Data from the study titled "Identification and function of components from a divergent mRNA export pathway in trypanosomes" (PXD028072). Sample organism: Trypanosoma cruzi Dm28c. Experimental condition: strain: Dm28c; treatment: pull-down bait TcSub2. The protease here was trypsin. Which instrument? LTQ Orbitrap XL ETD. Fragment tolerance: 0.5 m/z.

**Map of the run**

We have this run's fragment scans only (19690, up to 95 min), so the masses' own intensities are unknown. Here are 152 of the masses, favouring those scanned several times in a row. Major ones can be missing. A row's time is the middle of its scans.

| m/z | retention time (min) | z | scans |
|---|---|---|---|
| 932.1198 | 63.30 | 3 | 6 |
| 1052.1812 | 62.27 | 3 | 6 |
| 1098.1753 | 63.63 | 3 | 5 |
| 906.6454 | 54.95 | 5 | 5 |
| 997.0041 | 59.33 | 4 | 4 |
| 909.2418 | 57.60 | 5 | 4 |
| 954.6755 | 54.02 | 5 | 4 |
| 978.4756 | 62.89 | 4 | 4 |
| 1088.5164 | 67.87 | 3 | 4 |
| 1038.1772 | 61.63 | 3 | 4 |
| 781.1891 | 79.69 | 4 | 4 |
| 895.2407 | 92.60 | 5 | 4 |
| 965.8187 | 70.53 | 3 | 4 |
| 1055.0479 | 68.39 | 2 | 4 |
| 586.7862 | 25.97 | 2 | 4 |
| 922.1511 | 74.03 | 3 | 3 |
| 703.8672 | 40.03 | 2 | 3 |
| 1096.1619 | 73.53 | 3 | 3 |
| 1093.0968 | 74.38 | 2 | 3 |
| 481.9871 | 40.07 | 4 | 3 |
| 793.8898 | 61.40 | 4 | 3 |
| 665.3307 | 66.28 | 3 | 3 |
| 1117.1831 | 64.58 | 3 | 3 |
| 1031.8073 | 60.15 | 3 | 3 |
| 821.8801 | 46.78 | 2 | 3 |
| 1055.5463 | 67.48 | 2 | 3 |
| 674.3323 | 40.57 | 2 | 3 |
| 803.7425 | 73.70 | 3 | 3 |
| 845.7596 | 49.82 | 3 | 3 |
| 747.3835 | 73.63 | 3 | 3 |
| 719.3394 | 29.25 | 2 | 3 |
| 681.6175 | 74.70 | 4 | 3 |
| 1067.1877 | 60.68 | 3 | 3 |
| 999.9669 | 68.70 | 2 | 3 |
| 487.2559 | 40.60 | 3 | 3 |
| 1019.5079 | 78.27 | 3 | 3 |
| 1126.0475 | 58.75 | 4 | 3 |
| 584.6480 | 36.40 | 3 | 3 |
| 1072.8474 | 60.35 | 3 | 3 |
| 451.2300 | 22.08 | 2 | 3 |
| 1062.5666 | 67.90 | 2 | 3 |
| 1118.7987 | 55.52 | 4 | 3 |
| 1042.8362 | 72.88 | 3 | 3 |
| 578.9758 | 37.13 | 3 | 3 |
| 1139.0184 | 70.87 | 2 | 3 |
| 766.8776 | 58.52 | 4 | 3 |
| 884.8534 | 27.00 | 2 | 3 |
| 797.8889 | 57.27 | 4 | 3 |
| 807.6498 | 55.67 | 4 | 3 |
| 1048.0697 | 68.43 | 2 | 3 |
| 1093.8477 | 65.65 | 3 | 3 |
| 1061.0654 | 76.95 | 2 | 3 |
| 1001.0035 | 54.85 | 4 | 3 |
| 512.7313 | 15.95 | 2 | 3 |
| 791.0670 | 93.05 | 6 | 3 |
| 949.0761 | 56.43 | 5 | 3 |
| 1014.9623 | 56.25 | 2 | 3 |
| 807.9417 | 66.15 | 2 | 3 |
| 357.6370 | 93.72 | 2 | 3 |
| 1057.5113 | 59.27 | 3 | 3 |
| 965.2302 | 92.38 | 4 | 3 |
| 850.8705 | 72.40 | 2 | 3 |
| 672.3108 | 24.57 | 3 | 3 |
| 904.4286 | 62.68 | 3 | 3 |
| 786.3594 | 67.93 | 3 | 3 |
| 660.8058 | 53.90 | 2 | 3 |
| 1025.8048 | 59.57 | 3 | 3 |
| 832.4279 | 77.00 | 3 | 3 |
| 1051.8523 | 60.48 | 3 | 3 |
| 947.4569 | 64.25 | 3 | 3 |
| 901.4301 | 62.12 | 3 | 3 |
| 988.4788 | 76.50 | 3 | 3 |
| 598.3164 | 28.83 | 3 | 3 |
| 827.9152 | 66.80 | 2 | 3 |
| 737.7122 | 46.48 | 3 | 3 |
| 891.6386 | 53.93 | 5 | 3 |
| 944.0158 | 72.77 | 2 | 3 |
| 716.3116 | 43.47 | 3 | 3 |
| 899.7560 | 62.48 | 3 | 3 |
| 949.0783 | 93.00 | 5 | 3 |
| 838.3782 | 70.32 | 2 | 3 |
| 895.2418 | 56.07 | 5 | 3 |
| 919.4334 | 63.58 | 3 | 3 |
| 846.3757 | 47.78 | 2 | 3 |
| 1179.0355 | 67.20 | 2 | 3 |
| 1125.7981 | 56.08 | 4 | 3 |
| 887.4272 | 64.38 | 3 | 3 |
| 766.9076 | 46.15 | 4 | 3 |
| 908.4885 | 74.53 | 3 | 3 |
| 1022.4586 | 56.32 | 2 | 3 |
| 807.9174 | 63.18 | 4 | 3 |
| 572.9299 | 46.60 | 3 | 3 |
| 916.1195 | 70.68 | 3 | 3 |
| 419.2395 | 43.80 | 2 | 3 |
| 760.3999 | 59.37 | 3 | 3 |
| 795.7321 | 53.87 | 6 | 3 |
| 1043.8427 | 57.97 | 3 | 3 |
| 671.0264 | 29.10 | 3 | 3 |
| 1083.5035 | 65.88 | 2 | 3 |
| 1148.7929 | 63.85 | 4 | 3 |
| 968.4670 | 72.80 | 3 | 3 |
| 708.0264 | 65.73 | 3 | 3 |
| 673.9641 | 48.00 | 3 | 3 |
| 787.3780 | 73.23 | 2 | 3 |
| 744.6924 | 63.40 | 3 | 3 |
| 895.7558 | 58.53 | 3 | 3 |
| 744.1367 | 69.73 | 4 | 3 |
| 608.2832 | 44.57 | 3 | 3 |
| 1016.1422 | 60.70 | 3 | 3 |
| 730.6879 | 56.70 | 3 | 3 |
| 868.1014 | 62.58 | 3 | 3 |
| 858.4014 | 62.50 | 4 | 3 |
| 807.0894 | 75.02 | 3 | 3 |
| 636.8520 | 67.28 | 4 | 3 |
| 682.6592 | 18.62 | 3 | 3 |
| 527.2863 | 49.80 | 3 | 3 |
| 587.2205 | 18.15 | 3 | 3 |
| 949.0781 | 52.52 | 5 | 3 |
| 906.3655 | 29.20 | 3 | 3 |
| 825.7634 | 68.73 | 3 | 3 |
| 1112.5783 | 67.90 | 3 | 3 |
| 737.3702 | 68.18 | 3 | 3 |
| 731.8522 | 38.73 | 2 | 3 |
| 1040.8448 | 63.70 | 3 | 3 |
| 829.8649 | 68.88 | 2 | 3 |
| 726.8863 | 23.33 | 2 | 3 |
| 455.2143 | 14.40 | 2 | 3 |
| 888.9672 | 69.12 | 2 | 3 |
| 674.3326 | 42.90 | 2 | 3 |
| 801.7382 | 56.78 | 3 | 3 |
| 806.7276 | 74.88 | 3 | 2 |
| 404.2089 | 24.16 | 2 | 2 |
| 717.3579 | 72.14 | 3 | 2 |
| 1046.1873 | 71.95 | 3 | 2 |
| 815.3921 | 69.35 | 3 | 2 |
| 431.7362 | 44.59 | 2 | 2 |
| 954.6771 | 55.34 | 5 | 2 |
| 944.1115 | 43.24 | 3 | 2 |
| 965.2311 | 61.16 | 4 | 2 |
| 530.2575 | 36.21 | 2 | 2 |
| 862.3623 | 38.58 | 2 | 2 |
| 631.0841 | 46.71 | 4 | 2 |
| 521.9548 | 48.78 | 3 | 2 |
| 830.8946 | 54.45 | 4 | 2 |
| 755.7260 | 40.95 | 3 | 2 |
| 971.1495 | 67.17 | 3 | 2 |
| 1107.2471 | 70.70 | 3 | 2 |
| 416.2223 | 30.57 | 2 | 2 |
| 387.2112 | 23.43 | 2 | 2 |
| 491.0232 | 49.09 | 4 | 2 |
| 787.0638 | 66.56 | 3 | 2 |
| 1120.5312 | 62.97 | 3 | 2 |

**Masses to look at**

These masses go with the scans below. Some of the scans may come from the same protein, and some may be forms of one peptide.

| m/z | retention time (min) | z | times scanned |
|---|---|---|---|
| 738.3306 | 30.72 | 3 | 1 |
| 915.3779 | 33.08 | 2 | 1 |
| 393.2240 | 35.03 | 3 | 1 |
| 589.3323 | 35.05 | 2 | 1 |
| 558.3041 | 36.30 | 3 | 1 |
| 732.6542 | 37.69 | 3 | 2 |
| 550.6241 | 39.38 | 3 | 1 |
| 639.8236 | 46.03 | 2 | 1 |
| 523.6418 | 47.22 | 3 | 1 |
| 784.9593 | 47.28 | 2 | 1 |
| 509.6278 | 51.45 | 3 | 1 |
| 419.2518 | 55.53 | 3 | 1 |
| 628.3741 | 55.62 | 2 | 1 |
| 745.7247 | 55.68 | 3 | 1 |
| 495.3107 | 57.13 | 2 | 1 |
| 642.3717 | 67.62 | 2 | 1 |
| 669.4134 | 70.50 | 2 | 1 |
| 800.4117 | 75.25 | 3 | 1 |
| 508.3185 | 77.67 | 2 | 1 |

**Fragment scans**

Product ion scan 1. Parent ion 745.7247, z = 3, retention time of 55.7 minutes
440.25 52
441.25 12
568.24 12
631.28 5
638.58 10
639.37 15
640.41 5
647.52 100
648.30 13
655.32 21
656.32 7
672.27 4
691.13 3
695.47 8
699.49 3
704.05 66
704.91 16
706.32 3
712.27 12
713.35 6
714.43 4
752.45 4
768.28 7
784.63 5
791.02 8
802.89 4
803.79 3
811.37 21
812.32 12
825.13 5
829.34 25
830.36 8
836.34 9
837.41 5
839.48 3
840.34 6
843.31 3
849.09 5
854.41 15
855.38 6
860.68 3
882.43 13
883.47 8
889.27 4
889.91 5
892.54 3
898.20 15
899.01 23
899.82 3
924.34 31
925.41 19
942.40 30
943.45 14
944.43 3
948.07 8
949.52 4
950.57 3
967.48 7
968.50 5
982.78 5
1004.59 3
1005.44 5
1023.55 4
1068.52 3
Hits:
- ATVDEDVVLPQSVNLSQPAPR	confident, 99%
Interpreted peaks:
440.25 52 y4
441.25 12 y4 M+1
568.24 12 y5
631.28 5 b6
638.58 10 ?
639.37 15 ?
640.41 5 ?
647.52 100 y12^2
648.30 13 ?
655.32 21 y6
656.32 7 y6 M+1
672.27 4 ?
691.13 3 ?
695.47 8 ?
699.49 3 ?
704.05 66 y13^2
704.91 16 ?
706.32 3 ?
712.27 12 b7-18
713.35 6 b7-18 M+1
714.43 4 ?
752.45 4 ?
768.28 7 ?
784.63 5 ?
791.02 8 ?
802.89 4 y15^2
803.79 3 ?
811.37 21 b8-18
812.32 12 b8-18 M+1
825.13 5 ?
829.34 25 b8
830.36 8 b8 M+1
836.34 9 ?
837.41 5 ?
839.48 3 ?
840.34 6 ?
843.31 3 ?
849.09 5 ?
854.41 15 ?
855.38 6 ?
860.68 3 ?
882.43 13 y8
883.47 8 y8 M+1
889.27 4 ?
889.91 5 ?
892.54 3 ?
898.20 15 ?
899.01 23 ?
899.82 3 ?
924.34 31 ?
925.41 19 ?
942.40 30 b9
943.45 14 b9 M+1
944.43 3 ?
948.07 8 ?
949.52 4 ?
950.57 3 ?
967.48 7 ?
968.50 5 ?
982.78 5 ?
1004.59 3 ?
1005.44 5 ?
1023.55 4 ?
1068.52 3 y10

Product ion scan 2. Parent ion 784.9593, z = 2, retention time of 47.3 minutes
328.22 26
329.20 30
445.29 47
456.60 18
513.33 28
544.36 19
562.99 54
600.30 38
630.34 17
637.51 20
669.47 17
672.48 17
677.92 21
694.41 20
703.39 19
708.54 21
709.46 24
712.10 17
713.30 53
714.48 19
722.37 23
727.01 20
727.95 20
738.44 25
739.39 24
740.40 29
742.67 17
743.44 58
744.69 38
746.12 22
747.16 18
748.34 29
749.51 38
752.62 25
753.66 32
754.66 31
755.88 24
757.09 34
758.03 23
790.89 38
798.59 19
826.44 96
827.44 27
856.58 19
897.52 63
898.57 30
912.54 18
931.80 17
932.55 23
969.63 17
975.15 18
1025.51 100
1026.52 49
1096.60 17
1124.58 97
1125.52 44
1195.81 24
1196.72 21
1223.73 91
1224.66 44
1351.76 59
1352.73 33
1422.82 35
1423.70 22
Hits:
- ITNRDIIAQVVQAK	confident, 99%
Interpreted peaks:
328.22 26 y3-18
329.20 30 b3
445.29 47 y4
456.60 18 ?
513.33 28 b9^2
544.36 19 y5
562.99 54 b10^2
600.30 38 b5
630.34 17 ?
637.51 20 ?
669.47 17 ?
672.48 17 y6
677.92 21 y12^2
694.41 20 ?
703.39 19 ?
708.54 21 ?
709.46 24 ?
712.10 17 b13^2
713.30 53 b6
714.48 19 b6 M+1
722.37 23 ?
727.01 20 ?
727.95 20 ?
738.44 25 ?
739.39 24 ?
740.40 29 ?
742.67 17 ?
743.44 58 y7
744.69 38 ?
746.12 22 ?
747.16 18 ?
748.34 29 ?
749.51 38 ?
752.62 25 ?
753.66 32 ?
754.66 31 ?
755.88 24 ?
757.09 34 ?
758.03 23 ?
790.89 38 ?
798.59 19 ?
826.44 96 b7
827.44 27 b7 M+1
856.58 19 y8
897.52 63 b8
898.57 30 b8 M+1
912.54 18 ?
931.80 17 ?
932.55 23 ?
969.63 17 y9
975.15 18 ?
1025.51 100 b9
1026.52 49 b9 M+1
1096.60 17 a10
1124.58 97 b10
1125.52 44 b10 M+1
1195.81 24 ?
1196.72 21 ?
1223.73 91 b11
1224.66 44 b11 M+1
1351.76 59 b12
1352.73 33 b12 M+1
1422.82 35 b13
1423.70 22 b13 M+1

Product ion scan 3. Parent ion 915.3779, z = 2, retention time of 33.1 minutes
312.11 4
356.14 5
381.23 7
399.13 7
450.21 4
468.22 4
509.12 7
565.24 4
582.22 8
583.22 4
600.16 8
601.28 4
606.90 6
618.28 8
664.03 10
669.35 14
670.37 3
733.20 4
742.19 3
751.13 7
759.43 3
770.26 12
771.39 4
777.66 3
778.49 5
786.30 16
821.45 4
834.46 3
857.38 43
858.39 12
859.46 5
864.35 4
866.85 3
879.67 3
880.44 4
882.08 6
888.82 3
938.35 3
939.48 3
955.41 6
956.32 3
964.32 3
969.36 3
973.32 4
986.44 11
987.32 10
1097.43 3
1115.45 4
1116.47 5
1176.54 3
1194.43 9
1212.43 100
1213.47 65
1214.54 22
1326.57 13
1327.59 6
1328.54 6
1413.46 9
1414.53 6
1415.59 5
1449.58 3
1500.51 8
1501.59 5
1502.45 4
Hits:
- EEASSNPEESTC(+57.02)QFSK	confident, 99%
Interpreted peaks:
312.11 4 b3-18
356.14 5 ?
381.23 7 y3
399.13 7 b4-18
450.21 4 ?
468.22 4 ?
509.12 7 y4
565.24 4 ?
582.22 8 ?
583.22 4 ?
600.16 8 b6-18
601.28 4 ?
606.90 6 y10^2
618.28 8 b6
664.03 10 y11^2
669.35 14 y5
670.37 3 y5 M+1
733.20 4 ?
742.19 3 ?
751.13 7 ?
759.43 3 ?
770.26 12 y6
771.39 4 y6 M+1
777.66 3 ?
778.49 5 ?
786.30 16 y14^2
821.45 4 ?
834.46 3 ?
857.38 43 y7
858.39 12 y7 M+1
859.46 5 ?
864.35 4 ?
866.85 3 ?
879.67 3 ?
880.44 4 ?
882.08 6 ?
888.82 3 ?
938.35 3 ?
939.48 3 ?
955.41 6 b9-18
956.32 3 ?
964.32 3 ?
969.36 3 y8-17
973.32 4 b9
986.44 11 y8
987.32 10 ?
1097.43 3 y9-18
1115.45 4 y9
1116.47 5 ?
1176.54 3 ?
1194.43 9 y10-18
1212.43 100 y10
1213.47 65 y10 M+1
1214.54 22 ?
1326.57 13 y11
1327.59 6 y11 M+1
1328.54 6 ?
1413.46 9 y12
1414.53 6 y12 M+1
1415.59 5 ?
1449.58 3 b13
1500.51 8 y13
1501.59 5 y13 M+1
1502.45 4 ?

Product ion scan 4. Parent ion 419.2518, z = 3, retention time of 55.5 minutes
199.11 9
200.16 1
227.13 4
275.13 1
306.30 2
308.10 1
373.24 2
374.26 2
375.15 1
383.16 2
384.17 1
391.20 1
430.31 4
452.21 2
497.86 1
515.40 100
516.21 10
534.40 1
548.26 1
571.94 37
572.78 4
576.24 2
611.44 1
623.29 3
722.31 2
Hits:
- ILGLHVAEYLK	confident, 99%
Interpreted peaks:
199.11 9 a2
200.16 1 ?
227.13 4 b2
275.13 1 ?
306.30 2 ?
308.10 1 ?
373.24 2 ?
374.26 2 ?
375.15 1 ?
383.16 2 ?
384.17 1 ?
391.20 1 ?
430.31 4 y7^2
452.21 2 ?
497.86 1 ?
515.40 100 y9^2
516.21 10 ?
534.40 1 ?
548.26 1 ?
571.94 37 y10^2
572.78 4 ?
576.24 2 ?
611.44 1 ?
623.29 3 y5
722.31 2 ?

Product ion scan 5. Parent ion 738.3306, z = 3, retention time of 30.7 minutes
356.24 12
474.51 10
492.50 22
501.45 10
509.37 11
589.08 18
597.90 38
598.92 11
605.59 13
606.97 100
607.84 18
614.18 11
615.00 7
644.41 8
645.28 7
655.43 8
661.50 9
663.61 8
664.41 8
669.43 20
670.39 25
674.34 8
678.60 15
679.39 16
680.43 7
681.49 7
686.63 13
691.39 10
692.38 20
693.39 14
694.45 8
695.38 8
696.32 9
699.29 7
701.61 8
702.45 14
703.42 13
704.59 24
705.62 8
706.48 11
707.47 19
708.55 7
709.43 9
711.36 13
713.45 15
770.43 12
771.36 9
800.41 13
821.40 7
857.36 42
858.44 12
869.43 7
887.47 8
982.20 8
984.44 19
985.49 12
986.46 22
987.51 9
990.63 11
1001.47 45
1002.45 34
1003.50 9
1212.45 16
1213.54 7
Against scan 3, this peptide measures about 383.23 Da heavier. Shared peaks include scan 3's y4, y5, y6, y7, y8, y10 and y10^2. Moved by the same mass: that scan's b6 to 1001.47 (b9 here).
Hits:
- QVREEASSNPEESTC(+57.02)QFSK	confident, 99%
Interpreted peaks:
356.24 12 a3
474.51 10 ?
492.50 22 ?
501.45 10 b9^2
509.37 11 y4
589.08 18 ?
597.90 38 y10-18^2
598.92 11 ?
605.59 13 ?
606.97 100 y10^2
607.84 18 ?
614.18 11 ?
615.00 7 ?
644.41 8 ?
645.28 7 ?
655.43 8 ?
661.50 9 ?
663.61 8 ?
664.41 8 ?
669.43 20 y5
670.39 25 ?
674.34 8 ?
678.60 15 ?
679.39 16 ?
680.43 7 ?
681.49 7 ?
686.63 13 ?
691.39 10 ?
692.38 20 ?
693.39 14 ?
694.45 8 ?
695.38 8 ?
696.32 9 b6-17
699.29 7 ?
701.61 8 ?
702.45 14 ?
703.42 13 ?
704.59 24 ?
705.62 8 ?
706.48 11 ?
707.47 19 y12^2
708.55 7 ?
709.43 9 ?
711.36 13 ?
713.45 15 b6 or b13-18^2
770.43 12 y6
771.36 9 ?
800.41 13 b7
821.40 7 ?
857.36 42 y7
858.44 12 y7 M+1
869.43 7 b8-18
887.47 8 b8
982.20 8 ?
984.44 19 ?
985.49 12 ?
986.46 22 y8
987.51 9 y8 M+1
990.63 11 b17^2
1001.47 45 b9
1002.45 34 b9 M+1
1003.50 9 ?
1212.45 16 y10
1213.54 7 y10 M+1

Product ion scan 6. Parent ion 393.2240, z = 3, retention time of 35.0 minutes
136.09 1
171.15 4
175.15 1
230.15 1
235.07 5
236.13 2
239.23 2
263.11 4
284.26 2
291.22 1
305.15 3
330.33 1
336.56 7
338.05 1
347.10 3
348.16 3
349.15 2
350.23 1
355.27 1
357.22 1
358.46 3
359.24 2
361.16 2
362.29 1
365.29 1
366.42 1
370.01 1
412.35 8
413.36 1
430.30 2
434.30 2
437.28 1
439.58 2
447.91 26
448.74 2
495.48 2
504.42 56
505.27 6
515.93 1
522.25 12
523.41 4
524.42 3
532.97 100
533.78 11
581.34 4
Hits:
- LGLANKFEGTK	confident, 99%
Interpreted peaks:
136.09 1 ?
171.15 4 b2
175.15 1 ?
230.15 1 ?
235.07 5 ?
236.13 2 ?
239.23 2 ?
263.11 4 ?
284.26 2 ?
291.22 1 ?
305.15 3 y3
330.33 1 ?
336.56 7 ?
338.05 1 ?
347.10 3 ?
348.16 3 ?
349.15 2 ?
350.23 1 ?
355.27 1 ?
357.22 1 ?
358.46 3 ?
359.24 2 ?
361.16 2 ?
362.29 1 ?
365.29 1 ?
366.42 1 ?
370.01 1 ?
412.35 8 y7^2
413.36 1 ?
430.30 2 ?
434.30 2 ?
437.28 1 ?
439.58 2 ?
447.91 26 y8^2
448.74 2 ?
495.48 2 ?
504.42 56 y9^2
505.27 6 ?
515.93 1 ?
522.25 12 ?
523.41 4 ?
524.42 3 ?
532.97 100 y10^2
533.78 11 ?
581.34 4 y5

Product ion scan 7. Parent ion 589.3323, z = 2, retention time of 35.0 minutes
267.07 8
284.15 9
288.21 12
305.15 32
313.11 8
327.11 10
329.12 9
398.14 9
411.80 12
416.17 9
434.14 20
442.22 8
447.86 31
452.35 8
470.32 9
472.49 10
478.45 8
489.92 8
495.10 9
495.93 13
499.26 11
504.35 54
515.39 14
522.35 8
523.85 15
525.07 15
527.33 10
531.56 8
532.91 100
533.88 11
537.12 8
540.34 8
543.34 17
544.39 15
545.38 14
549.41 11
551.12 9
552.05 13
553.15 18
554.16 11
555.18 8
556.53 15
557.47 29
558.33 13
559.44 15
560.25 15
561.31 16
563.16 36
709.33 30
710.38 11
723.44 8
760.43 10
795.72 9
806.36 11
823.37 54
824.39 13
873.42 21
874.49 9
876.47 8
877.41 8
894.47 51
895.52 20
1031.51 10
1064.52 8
The same neutral mass as scan 6, at another charge and at about the same time. Shared peaks include that scan's y3, y8^2, y9^2 and y10^2.
Hits:
- LGLANKFEGTK	confident, 99%
Interpreted peaks:
267.07 8 b3-17
284.15 9 b3
288.21 12 ?
305.15 32 y3
313.11 8 ?
327.11 10 a4
329.12 9 ?
398.14 9 ?
411.80 12 ?
416.17 9 y4-18
434.14 20 y4
442.22 8 ?
447.86 31 y8^2
452.35 8 b5-17
470.32 9 ?
472.49 10 ?
478.45 8 ?
489.92 8 ?
495.10 9 ?
495.93 13 ?
499.26 11 ?
504.35 54 y9^2
515.39 14 ?
522.35 8 ?
523.85 15 ?
525.07 15 ?
527.33 10 ?
531.56 8 ?
532.91 100 y10^2
533.88 11 ?
537.12 8 ?
540.34 8 ?
543.34 17 ?
544.39 15 ?
545.38 14 ?
549.41 11 ?
551.12 9 ?
552.05 13 ?
553.15 18 ?
554.16 11 ?
555.18 8 ?
556.53 15 ?
557.47 29 ?
558.33 13 ?
559.44 15 ?
560.25 15 ?
561.31 16 ?
563.16 36 ?
709.33 30 y6
710.38 11 y6 M+1
723.44 8 ?
760.43 10 ?
795.72 9 ?
806.36 11 y7-17
823.37 54 y7
824.39 13 y7 M+1
873.42 21 b8
874.49 9 b8 M+1
876.47 8 y8-18
877.41 8 y8-17
894.47 51 y8
895.52 20 y8 M+1
1031.51 10 b10
1064.52 8 y10

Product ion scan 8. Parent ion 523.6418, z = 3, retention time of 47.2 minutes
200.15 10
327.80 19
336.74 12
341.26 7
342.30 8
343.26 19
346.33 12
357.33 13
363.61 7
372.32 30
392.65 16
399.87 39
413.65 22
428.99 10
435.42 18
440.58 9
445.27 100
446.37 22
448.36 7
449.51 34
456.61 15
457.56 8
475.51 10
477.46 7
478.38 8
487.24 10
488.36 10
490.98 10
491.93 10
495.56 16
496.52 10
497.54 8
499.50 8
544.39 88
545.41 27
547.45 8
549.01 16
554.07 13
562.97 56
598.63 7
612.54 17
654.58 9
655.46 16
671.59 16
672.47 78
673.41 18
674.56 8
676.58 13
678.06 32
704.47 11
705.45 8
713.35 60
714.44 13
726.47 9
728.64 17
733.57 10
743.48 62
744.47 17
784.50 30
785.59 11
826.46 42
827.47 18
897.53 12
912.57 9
Same neutral mass as scan 2, at another charge and at about the same time. Shared peaks include scan 2's b7, b8, b10^2, y4, y5, y6, y7 and y12^2.
Hits:
- ITNRDIIAQVVQAK	confident, 99%
Interpreted peaks:
200.15 10 y2-18
327.80 19 ?
336.74 12 y6^2
341.26 7 ?
342.30 8 ?
343.26 19 ?
346.33 12 y3
357.33 13 b6^2
363.61 7 ?
372.32 30 y7^2
392.65 16 ?
399.87 39 ?
413.65 22 ?
428.99 10 y8^2
435.42 18 ?
440.58 9 ?
445.27 100 y4
446.37 22 y4 M+1
448.36 7 ?
449.51 34 b8^2
456.61 15 ?
457.56 8 ?
475.51 10 ?
477.46 7 ?
478.38 8 ?
487.24 10 ?
488.36 10 ?
490.98 10 ?
491.93 10 ?
495.56 16 ?
496.52 10 ?
497.54 8 ?
499.50 8 ?
544.39 88 y5
545.41 27 y5 M+1
547.45 8 ?
549.01 16 ?
554.07 13 ?
562.97 56 b10^2
598.63 7 ?
612.54 17 b11^2
654.58 9 ?
655.46 16 ?
671.59 16 ?
672.47 78 y6
673.41 18 y6 M+1
674.56 8 ?
676.58 13 b12^2
678.06 32 y12^2
704.47 11 ?
705.45 8 ?
713.35 60 b6
714.44 13 b6 M+1
726.47 9 y7-17
728.64 17 y13^2
733.57 10 ?
743.48 62 y7
744.47 17 y7 M+1
784.50 30 ?
785.59 11 ?
826.46 42 b7
827.47 18 b7 M+1
897.53 12 b8
912.57 9 ?

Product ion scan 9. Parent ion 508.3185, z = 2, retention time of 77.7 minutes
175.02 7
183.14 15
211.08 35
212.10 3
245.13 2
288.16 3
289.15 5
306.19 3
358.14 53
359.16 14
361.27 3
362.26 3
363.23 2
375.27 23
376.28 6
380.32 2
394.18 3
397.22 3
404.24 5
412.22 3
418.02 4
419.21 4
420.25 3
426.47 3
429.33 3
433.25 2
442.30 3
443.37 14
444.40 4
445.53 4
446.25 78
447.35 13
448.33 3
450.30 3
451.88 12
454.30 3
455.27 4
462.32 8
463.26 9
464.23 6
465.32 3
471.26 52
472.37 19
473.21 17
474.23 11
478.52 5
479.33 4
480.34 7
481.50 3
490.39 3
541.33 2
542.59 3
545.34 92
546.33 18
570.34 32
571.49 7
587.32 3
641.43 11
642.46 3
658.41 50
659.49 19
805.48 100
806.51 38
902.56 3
Hits: no peptide assigned

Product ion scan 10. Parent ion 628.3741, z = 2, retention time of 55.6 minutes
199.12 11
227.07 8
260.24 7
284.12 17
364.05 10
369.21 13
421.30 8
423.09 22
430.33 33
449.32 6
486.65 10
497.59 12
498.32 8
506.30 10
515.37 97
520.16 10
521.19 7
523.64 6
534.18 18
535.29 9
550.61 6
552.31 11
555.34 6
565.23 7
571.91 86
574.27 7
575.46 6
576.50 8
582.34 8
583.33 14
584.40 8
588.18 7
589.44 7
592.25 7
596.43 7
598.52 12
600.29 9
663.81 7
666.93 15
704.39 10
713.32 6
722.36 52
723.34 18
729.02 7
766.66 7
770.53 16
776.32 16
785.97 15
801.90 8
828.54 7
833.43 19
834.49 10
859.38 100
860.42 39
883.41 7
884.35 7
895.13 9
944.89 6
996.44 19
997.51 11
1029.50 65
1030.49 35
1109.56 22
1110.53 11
The same neutral mass as scan 4, at another charge and at about the same time. Shared peaks include that scan's b2, y7^2, y9^2 and y10^2.
Hits:
- ILGLHVAEYLK	confident, 99%
Interpreted peaks:
199.12 11 a2
227.07 8 b2
260.24 7 y2
284.12 17 b3
364.05 10 ?
369.21 13 a4
421.30 8 ?
423.09 22 y3
430.33 33 y7^2
449.32 6 ?
486.65 10 y8^2
497.59 12 ?
498.32 8 ?
506.30 10 a5 or y9-18^2
515.37 97 y9^2
520.16 10 ?
521.19 7 ?
523.64 6 ?
534.18 18 b5 or y4-18
535.29 9 ?
550.61 6 ?
552.31 11 y4
555.34 6 ?
565.23 7 ?
571.91 86 y10^2
574.27 7 ?
575.46 6 ?
576.50 8 ?
582.34 8 ?
583.33 14 ?
584.40 8 ?
588.18 7 ?
589.44 7 ?
592.25 7 ?
596.43 7 ?
598.52 12 ?
600.29 9 ?
663.81 7 ?
666.93 15 ?
704.39 10 b7
713.32 6 ?
722.36 52 y6
723.34 18 y6 M+1
729.02 7 ?
766.66 7 ?
770.53 16 ?
776.32 16 ?
785.97 15 ?
801.90 8 ?
828.54 7 ?
833.43 19 b8
834.49 10 b8 M+1
859.38 100 y7
860.42 39 y7 M+1
883.41 7 ?
884.35 7 ?
895.13 9 ?
944.89 6 ?
996.44 19 b9
997.51 11 b9 M+1
1029.50 65 y9
1030.49 35 y9 M+1
1109.56 22 b10
1110.53 11 b10 M+1

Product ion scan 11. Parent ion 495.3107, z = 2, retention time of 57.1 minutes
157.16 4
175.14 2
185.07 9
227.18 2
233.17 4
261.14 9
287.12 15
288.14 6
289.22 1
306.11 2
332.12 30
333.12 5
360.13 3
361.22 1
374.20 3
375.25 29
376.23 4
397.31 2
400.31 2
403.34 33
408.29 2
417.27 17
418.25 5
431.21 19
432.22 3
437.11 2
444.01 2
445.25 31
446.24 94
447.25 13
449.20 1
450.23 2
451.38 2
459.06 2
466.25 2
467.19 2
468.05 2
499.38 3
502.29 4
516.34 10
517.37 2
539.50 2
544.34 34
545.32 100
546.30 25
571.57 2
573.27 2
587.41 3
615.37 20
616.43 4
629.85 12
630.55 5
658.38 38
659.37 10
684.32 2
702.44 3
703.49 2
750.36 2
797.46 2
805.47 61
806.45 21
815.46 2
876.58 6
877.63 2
Hits:
- IAFLVASIR	confident, 99%
Interpreted peaks:
157.16 4 ?
175.14 2 y1
185.07 9 b2
227.18 2 ?
233.17 4 ?
261.14 9 ?
287.12 15 ?
288.14 6 y2
289.22 1 ?
306.11 2 ?
332.12 30 b3
333.12 5 ?
360.13 3 ?
361.22 1 ?
374.20 3 ?
375.25 29 y3
376.23 4 y3 M+1
397.31 2 ?
400.31 2 ?
403.34 33 y7^2
408.29 2 ?
417.27 17 a4
418.25 5 ?
431.21 19 ?
432.22 3 ?
437.11 2 ?
444.01 2 ?
445.25 31 b4
446.24 94 y4
447.25 13 y4 M+1
449.20 1 ?
450.23 2 ?
451.38 2 ?
459.06 2 ?
466.25 2 ?
467.19 2 ?
468.05 2 ?
499.38 3 ?
502.29 4 ?
516.34 10 a5
517.37 2 ?
539.50 2 ?
544.34 34 b5
545.32 100 y5
546.30 25 y5 M+1
571.57 2 ?
573.27 2 ?
587.41 3 a6
615.37 20 b6
616.43 4 b6 M+1
629.85 12 ?
630.55 5 ?
658.38 38 y6
659.37 10 y6 M+1
684.32 2 b7-18
702.44 3 b7
703.49 2 ?
750.36 2 ?
797.46 2 b8-18
805.47 61 y7
806.45 21 y7 M+1
815.46 2 b8
876.58 6 y8
877.63 2 y8 M+1

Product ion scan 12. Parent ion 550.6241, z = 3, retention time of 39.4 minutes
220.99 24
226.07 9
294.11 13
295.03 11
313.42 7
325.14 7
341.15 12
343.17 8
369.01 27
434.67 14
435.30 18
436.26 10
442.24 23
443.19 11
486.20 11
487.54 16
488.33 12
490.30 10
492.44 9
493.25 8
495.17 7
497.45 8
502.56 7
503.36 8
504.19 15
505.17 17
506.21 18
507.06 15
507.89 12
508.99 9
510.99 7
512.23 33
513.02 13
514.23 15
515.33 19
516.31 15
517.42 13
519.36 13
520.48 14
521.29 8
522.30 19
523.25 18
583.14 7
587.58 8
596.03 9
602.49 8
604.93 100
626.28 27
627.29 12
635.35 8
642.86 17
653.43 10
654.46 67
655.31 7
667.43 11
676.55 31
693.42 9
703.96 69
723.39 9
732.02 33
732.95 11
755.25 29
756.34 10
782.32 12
Hits:
- DKVVPNELEGMYKK	probable, 95%
Interpreted peaks:
220.99 24 ?
226.07 9 b2-18
294.11 13 ?
295.03 11 ?
313.42 7 ?
325.14 7 b3-18
341.15 12 ?
343.17 8 b3
369.01 27 ?
434.67 14 y7^2
435.30 18 ?
436.26 10 ?
442.24 23 b4
443.19 11 ?
486.20 11 ?
487.54 16 ?
488.33 12 ?
490.30 10 ?
492.44 9 ?
493.25 8 ?
495.17 7 ?
497.45 8 ?
502.56 7 ?
503.36 8 ?
504.19 15 ?
505.17 17 ?
506.21 18 ?
507.06 15 ?
507.89 12 ?
508.99 9 ?
510.99 7 ?
512.23 33 ?
513.02 13 ?
514.23 15 ?
515.33 19 ?
516.31 15 ?
517.42 13 ?
519.36 13 ?
520.48 14 ?
521.29 8 ?
522.30 19 b5-17
523.25 18 ?
583.14 7 ?
587.58 8 ?
596.03 9 ?
602.49 8 ?
604.93 100 y10^2
626.28 27 y5
627.29 12 y5 M+1
635.35 8 b6-18
642.86 17 ?
653.43 10 b6
654.46 67 y11^2
655.31 7 ?
667.43 11 ?
676.55 31 ?
693.42 9 ?
703.96 69 y12^2
723.39 9 ?
732.02 33 ?
732.95 11 ?
755.25 29 y6
756.34 10 y6 M+1
782.32 12 b7

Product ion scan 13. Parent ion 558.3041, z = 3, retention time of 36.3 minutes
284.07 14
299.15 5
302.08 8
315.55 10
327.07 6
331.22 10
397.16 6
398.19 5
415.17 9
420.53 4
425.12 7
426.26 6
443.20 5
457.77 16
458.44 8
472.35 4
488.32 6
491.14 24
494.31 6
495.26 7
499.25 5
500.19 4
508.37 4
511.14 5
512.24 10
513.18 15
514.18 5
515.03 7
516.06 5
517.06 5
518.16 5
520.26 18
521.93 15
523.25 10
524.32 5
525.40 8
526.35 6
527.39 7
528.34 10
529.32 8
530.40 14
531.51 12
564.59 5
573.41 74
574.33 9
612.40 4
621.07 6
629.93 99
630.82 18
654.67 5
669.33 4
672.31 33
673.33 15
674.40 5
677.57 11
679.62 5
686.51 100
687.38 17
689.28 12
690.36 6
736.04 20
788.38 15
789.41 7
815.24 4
Hits:
- DSVLIGNKTDLADRR	confident, 99%
Interpreted peaks:
284.07 14 b3-18
299.15 5 ?
302.08 8 b3
315.55 10 ?
327.07 6 ?
331.22 10 y2
397.16 6 ?
398.19 5 ?
415.17 9 b4
420.53 4 ?
425.12 7 ?
426.26 6 ?
443.20 5 ?
457.77 16 ?
458.44 8 ?
472.35 4 ?
488.32 6 ?
491.14 24 y13^3
494.31 6 ?
495.26 7 ?
499.25 5 y4-18
500.19 4 ?
508.37 4 ?
511.14 5 ?
512.24 10 ?
513.18 15 ?
514.18 5 ?
515.03 7 ?
516.06 5 ?
517.06 5 ?
518.16 5 ?
520.26 18 y14^3
521.93 15 ?
523.25 10 ?
524.32 5 ?
525.40 8 ?
526.35 6 ?
527.39 7 ?
528.34 10 b5
529.32 8 ?
530.40 14 ?
531.51 12 ?
564.59 5 ?
573.41 74 y10^2
574.33 9 ?
612.40 4 y5-18
621.07 6 ?
629.93 99 y11^2
630.82 18 ?
654.67 5 ?
669.33 4 ?
672.31 33 b13^2
673.33 15 ?
674.40 5 ?
677.57 11 y12-18^2
679.62 5 ?
686.51 100 y12^2
687.38 17 ?
689.28 12 ?
690.36 6 ?
736.04 20 y13^2
788.38 15 ?
789.41 7 ?
815.24 4 ?

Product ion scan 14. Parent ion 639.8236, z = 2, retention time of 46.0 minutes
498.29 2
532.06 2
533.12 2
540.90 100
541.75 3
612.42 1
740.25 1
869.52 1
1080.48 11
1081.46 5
Hits:
- VVPNELEGMYK	probable, 90%
Interpreted peaks:
498.29 2 y4
532.06 2 ?
533.12 2 ?
540.90 100 y9^2
541.75 3 ?
612.42 1 ?
740.25 1 ?
869.52 1 ?
1080.48 11 y9
1081.46 5 y9 M+1

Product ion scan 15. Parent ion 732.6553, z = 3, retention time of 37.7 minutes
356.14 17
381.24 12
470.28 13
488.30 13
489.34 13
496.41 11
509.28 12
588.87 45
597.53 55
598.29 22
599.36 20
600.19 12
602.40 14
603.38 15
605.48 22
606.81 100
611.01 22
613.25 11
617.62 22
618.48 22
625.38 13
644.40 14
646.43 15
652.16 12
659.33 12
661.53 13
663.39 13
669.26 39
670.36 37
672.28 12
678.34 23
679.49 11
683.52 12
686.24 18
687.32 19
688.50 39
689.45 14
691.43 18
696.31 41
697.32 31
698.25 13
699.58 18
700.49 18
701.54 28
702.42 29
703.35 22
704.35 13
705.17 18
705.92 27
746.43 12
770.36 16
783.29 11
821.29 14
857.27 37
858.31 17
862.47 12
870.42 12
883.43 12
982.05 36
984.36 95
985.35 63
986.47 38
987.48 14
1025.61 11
Against scan 5, the neutral mass is about 17.03 Da lighter. Shared peaks include that scan's y4, y5, y6, y7 and y10^2. Shifted by that mass, divided by the ion's charge: scan 5's b7 to 783.29, b8 to 870.42, b9 to 984.36, b17^2 to 982.05.
Hits:
- (-17.03)-QVREEASSNPEESTC(+57.02)QFSK	confident, 99%
Interpreted peaks:
356.14 17 ?
381.24 12 y3
470.28 13 ?
488.30 13 ?
489.34 13 ?
496.41 11 ?
509.28 12 y4
588.87 45 ?
597.53 55 ?
598.29 22 ?
599.36 20 ?
600.19 12 ?
602.40 14 ?
603.38 15 ?
605.48 22 ?
606.81 100 y10^2
611.01 22 ?
613.25 11 ?
617.62 22 ?
618.48 22 ?
625.38 13 ?
644.40 14 ?
646.43 15 ?
652.16 12 ?
659.33 12 ?
661.53 13 ?
663.39 13 ?
669.26 39 y5
670.36 37 ?
672.28 12 ?
678.34 23 ?
679.49 11 ?
683.52 12 ?
686.24 18 ?
687.32 19 ?
688.50 39 ?
689.45 14 ?
691.43 18 ?
696.31 41 b6
697.32 31 ?
698.25 13 ?
699.58 18 ?
700.49 18 ?
701.54 28 ?
702.42 29 ?
703.35 22 ?
704.35 13 ?
705.17 18 ?
705.92 27 ?
746.43 12 ?
770.36 16 y6
783.29 11 b7
821.29 14 ?
857.27 37 y7
858.31 17 y7 M+1
862.47 12 ?
870.42 12 b8
883.43 12 ?
982.05 36 b17^2
984.36 95 b9
985.35 63 b9 M+1
986.47 38 ?
987.48 14 ?
1025.61 11 b18^2

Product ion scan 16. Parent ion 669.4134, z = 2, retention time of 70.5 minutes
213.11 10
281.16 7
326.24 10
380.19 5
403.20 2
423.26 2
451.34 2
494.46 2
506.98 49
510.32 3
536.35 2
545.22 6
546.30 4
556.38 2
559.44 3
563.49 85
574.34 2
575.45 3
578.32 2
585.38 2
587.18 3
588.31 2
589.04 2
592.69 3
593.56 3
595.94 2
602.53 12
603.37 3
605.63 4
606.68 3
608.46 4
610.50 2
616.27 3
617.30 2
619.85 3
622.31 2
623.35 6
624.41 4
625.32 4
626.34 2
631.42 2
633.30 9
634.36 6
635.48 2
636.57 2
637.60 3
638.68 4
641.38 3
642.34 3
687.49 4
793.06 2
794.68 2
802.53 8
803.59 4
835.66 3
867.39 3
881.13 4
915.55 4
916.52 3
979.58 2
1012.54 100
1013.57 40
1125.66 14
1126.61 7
Hits:
- VLLPLDAAWIVK	confident, 99%
Interpreted peaks:
213.11 10 b2
281.16 7 ?
326.24 10 b3
380.19 5 ?
403.20 2 ?
423.26 2 b4
451.34 2 ?
494.46 2 ?
506.98 49 y9^2
510.32 3 ?
536.35 2 b5
545.22 6 ?
546.30 4 ?
556.38 2 ?
559.44 3 ?
563.49 85 y10^2
574.34 2 ?
575.45 3 ?
578.32 2 ?
585.38 2 ?
587.18 3 ?
588.31 2 ?
589.04 2 ?
592.69 3 ?
593.56 3 ?
595.94 2 ?
602.53 12 ?
603.37 3 ?
605.63 4 ?
606.68 3 ?
608.46 4 ?
610.50 2 ?
616.27 3 ?
617.30 2 ?
619.85 3 y11^2
622.31 2 ?
623.35 6 ?
624.41 4 ?
625.32 4 ?
626.34 2 ?
631.42 2 ?
633.30 9 b6-18
634.36 6 ?
635.48 2 ?
636.57 2 ?
637.60 3 ?
638.68 4 ?
641.38 3 ?
642.34 3 ?
687.49 4 y6
793.06 2 ?
794.68 2 ?
802.53 8 y7
803.59 4 y7 M+1
835.66 3 ?
867.39 3 ?
881.13 4 ?
915.55 4 y8
916.52 3 y8 M+1
979.58 2 b9
1012.54 100 y9
1013.57 40 y9 M+1
1125.66 14 y10
1126.61 7 y10 M+1

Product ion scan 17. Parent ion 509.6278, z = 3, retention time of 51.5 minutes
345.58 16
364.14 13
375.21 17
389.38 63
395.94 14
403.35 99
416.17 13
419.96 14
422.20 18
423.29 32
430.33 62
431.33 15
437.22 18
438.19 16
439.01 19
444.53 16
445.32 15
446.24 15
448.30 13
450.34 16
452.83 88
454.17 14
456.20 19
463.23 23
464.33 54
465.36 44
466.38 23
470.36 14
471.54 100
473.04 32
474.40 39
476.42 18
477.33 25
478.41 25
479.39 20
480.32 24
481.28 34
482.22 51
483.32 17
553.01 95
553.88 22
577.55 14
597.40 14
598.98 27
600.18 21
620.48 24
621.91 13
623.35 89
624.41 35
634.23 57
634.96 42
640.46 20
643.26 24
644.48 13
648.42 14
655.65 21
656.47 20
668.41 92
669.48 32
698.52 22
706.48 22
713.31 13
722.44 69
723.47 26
Relative to scan 10, the neutral mass is about 271.13 Da heavier. Recurring here: scan 10's y3, y6 and y7^2.
Hits:
- DRILGLHVAEYLK	confident, 99%
Interpreted peaks:
345.58 16 ?
364.14 13 ?
375.21 17 ?
389.38 63 ?
395.94 14 ?
403.35 99 b7^2
416.17 13 ?
419.96 14 ?
422.20 18 ?
423.29 32 y3
430.33 62 y7^2
431.33 15 ?
437.22 18 ?
438.19 16 ?
439.01 19 ?
444.53 16 ?
445.32 15 ?
446.24 15 ?
448.30 13 ?
450.34 16 ?
452.83 88 b8^2
454.17 14 ?
456.20 19 ?
463.23 23 ?
464.33 54 ?
465.36 44 ?
466.38 23 ?
470.36 14 ?
471.54 100 y12^3
473.04 32 ?
474.40 39 ?
476.42 18 ?
477.33 25 ?
478.41 25 ?
479.39 20 ?
480.32 24 ?
481.28 34 ?
482.22 51 ?
483.32 17 ?
553.01 95 b10^2
553.88 22 ?
577.55 14 ?
597.40 14 ?
598.98 27 ?
600.18 21 ?
620.48 24 ?
621.91 13 ?
623.35 89 y5
624.41 35 y5 M+1
634.23 57 b11^2
634.96 42 ?
640.46 20 ?
643.26 24 ?
644.48 13 ?
648.42 14 ?
655.65 21 ?
656.47 20 ?
668.41 92 b6
669.48 32 b6 M+1
698.52 22 ?
706.48 22 y12^2
713.31 13 ?
722.44 69 y6
723.47 26 y6 M+1

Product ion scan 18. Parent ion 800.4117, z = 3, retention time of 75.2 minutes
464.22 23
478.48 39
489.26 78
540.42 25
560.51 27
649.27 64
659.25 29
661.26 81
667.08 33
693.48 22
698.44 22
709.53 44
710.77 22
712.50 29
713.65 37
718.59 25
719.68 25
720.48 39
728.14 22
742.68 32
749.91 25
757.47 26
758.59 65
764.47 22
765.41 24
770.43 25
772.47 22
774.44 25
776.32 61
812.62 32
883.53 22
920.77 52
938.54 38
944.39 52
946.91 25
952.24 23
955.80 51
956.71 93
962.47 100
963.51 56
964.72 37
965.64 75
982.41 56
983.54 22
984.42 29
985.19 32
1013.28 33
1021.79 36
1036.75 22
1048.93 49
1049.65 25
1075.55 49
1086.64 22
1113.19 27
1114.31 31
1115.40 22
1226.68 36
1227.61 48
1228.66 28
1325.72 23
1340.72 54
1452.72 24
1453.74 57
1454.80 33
Hits:
- DLELNGQLVTLQIWDTAGQER	confident, 99%
Interpreted peaks:
464.22 23 ?
478.48 39 ?
489.26 78 y4
540.42 25 ?
560.51 27 ?
649.27 64 ?
659.25 29 y11^2
661.26 81 y6
667.08 33 ?
693.48 22 ?
698.44 22 ?
709.53 44 y12^2
710.77 22 ?
712.50 29 ?
713.65 37 ?
718.59 25 ?
719.68 25 b13^2
720.48 39 ?
728.14 22 ?
742.68 32 ?
749.91 25 y13-18^2
757.47 26 ?
758.59 65 ?
764.47 22 ?
765.41 24 ?
770.43 25 b7
772.47 22 ?
774.44 25 ?
776.32 61 y7
812.62 32 b14^2
883.53 22 b8
920.77 52 b16^2
938.54 38 ?
944.39 52 ?
946.91 25 b17-18^2
952.24 23 ?
955.80 51 ?
956.71 93 ?
962.47 100 y8
963.51 56 y8 M+1
964.72 37 ?
965.64 75 ?
982.41 56 b9
983.54 22 b9 M+1
984.42 29 b18^2
985.19 32 ?
1013.28 33 ?
1021.79 36 y18^2
1036.75 22 ?
1048.93 49 b19^2
1049.65 25 ?
1075.55 49 y9
1086.64 22 ?
1113.19 27 b20^2
1114.31 31 ?
1115.40 22 ?
1226.68 36 ?
1227.61 48 ?
1228.66 28 ?
1325.72 23 ?
1340.72 54 ?
1452.72 24 ?
1453.74 57 ?
1454.80 33 ?

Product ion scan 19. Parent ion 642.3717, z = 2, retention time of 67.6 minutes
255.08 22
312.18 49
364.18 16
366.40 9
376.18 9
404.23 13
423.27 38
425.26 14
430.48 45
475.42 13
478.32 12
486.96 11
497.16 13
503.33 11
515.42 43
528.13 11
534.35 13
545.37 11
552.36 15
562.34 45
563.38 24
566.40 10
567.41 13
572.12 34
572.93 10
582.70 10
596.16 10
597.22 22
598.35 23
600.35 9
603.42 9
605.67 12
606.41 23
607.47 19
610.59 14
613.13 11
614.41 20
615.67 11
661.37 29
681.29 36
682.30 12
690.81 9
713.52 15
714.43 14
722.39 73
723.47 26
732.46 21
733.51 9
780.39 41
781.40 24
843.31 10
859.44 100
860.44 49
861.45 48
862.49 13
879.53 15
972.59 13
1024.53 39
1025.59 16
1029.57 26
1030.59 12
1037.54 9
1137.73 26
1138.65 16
Compared with scan 10, the neutral mass is about 28.00 Da heavier. The peaks in common include that scan's y4, y6, y7, y7^2, y8^2, y9, y9^2 and y10^2. Shifted by that mass: scan 10's b2 to 255.08, b3 to 312.18, b7 to 732.46, b9 to 1024.53, b10 to 1137.73.
Hits:
- (+27.99)-ILGLHVAEYLK	probable, 90%
Interpreted peaks:
255.08 22 b2
312.18 49 b3
364.18 16 ?
366.40 9 ?
376.18 9 ?
404.23 13 ?
423.27 38 y3
425.26 14 b4
430.48 45 y7^2
475.42 13 ?
478.32 12 ?
486.96 11 y8^2
497.16 13 ?
503.33 11 ?
515.42 43 y9^2
528.13 11 ?
534.35 13 a5 or y4-18
545.37 11 ?
552.36 15 y4
562.34 45 b5
563.38 24 ?
566.40 10 ?
567.41 13 ?
572.12 34 y10^2
572.93 10 ?
582.70 10 ?
596.16 10 ?
597.22 22 ?
598.35 23 ?
600.35 9 ?
603.42 9 ?
605.67 12 ?
606.41 23 ?
607.47 19 ?
610.59 14 ?
613.13 11 ?
614.41 20 ?
615.67 11 ?
661.37 29 b6
681.29 36 ?
682.30 12 ?
690.81 9 ?
713.52 15 ?
714.43 14 ?
722.39 73 y6
723.47 26 y6 M+1
732.46 21 b7
733.51 9 b7 M+1
780.39 41 ?
781.40 24 ?
843.31 10 ?
859.44 100 y7
860.44 49 y7 M+1
861.45 48 ?
862.49 13 ?
879.53 15 ?
972.59 13 y8
1024.53 39 b9
1025.59 16 b9 M+1
1029.57 26 y9
1030.59 12 y9 M+1
1037.54 9 ?
1137.73 26 b10
1138.65 16 b10 M+1

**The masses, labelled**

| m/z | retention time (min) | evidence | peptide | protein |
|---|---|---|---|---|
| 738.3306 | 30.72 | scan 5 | QVREEASSNPEESTC(+57.02)QFSK | Putative 60S ribosomal protein L5 (A0A2V2VMC6) |
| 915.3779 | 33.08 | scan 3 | EEASSNPEESTC(+57.02)QFSK | Putative 60S ribosomal protein L5 (A0A2V2VMC6) |
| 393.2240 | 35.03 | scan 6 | LGLANKFEGTK | Putative 60S ribosomal protein L5 (A0A2V2VMC6) |
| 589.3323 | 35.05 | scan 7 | LGLANKFEGTK | Putative 60S ribosomal protein L5 (A0A2V2VMC6) |
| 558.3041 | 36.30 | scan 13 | DSVLIGNKTDLADRR | Ras-related protein Rab-7b (V5C2R1) |
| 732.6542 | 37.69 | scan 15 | (-17.03)-QVREEASSNPEESTC(+57.02)QFSK | Putative 60S ribosomal protein L5 (A0A2V2VMC6) |
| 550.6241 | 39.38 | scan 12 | DKVVPNELEGMYKK | Putative 60S ribosomal protein L5 (A0A2V2VMC6) |
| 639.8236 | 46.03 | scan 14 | VVPNELEGMYK | Putative 60S ribosomal protein L5 (A0A2V2VMC6) |
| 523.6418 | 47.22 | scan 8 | ITNRDIIAQVVQAK | Putative 60S ribosomal protein L5 (A0A2V2VMC6) |
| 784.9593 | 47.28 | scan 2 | ITNRDIIAQVVQAK | Putative 60S ribosomal protein L5 (A0A2V2VMC6) |
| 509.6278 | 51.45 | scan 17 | DRILGLHVAEYLK | Putative 60S ribosomal protein L5 (A0A2V2VMC6) |
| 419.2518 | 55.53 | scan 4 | ILGLHVAEYLK | Putative 60S ribosomal protein L5 (A0A2V2VMC6) |
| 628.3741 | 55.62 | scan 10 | ILGLHVAEYLK | Putative 60S ribosomal protein L5 (A0A2V2VMC6) |
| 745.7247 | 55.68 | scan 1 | ATVDEDVVLPQSVNLSQPAPR | Ras-related protein Rab-7b (V5C2R1) |
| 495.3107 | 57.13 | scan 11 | IAFLVASIR | Putative 60S ribosomal protein L5 (A0A2V2VMC6) |
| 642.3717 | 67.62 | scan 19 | (+27.99)-ILGLHVAEYLK | Putative 60S ribosomal protein L5 (A0A2V2VMC6) |
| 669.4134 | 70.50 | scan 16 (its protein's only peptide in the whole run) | VLLPLDAAWIVK | 1-acyl-sn-glycerol-3-phosphate acyltransferase (V5ALB6) (rests on one peptide) |
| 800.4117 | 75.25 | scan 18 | DLELNGQLVTLQIWDTAGQER | Ras-related protein Rab-7b (V5C2R1) |
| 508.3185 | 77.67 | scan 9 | unknown | - |

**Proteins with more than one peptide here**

- Scans 1, 13 and 18: 3 peptides of Ras-related protein Rab-7b (TCDM_00086, V5C2R1). These scans cover residues 193-213, 258-272 and 338-358 of its 366 residues.
- Scans 2, 3, 4, 5, 6, 7, 8, 10, 11, 12, 14, 15, 17 and 19: 9 peptides of Putative 60S ribosomal protein L5 (C3747_1g838, A0A2V2VMC6). These scans cover residues 55-68, 113-123, 203-234, 238-251 and 296-304 of its 309 residues.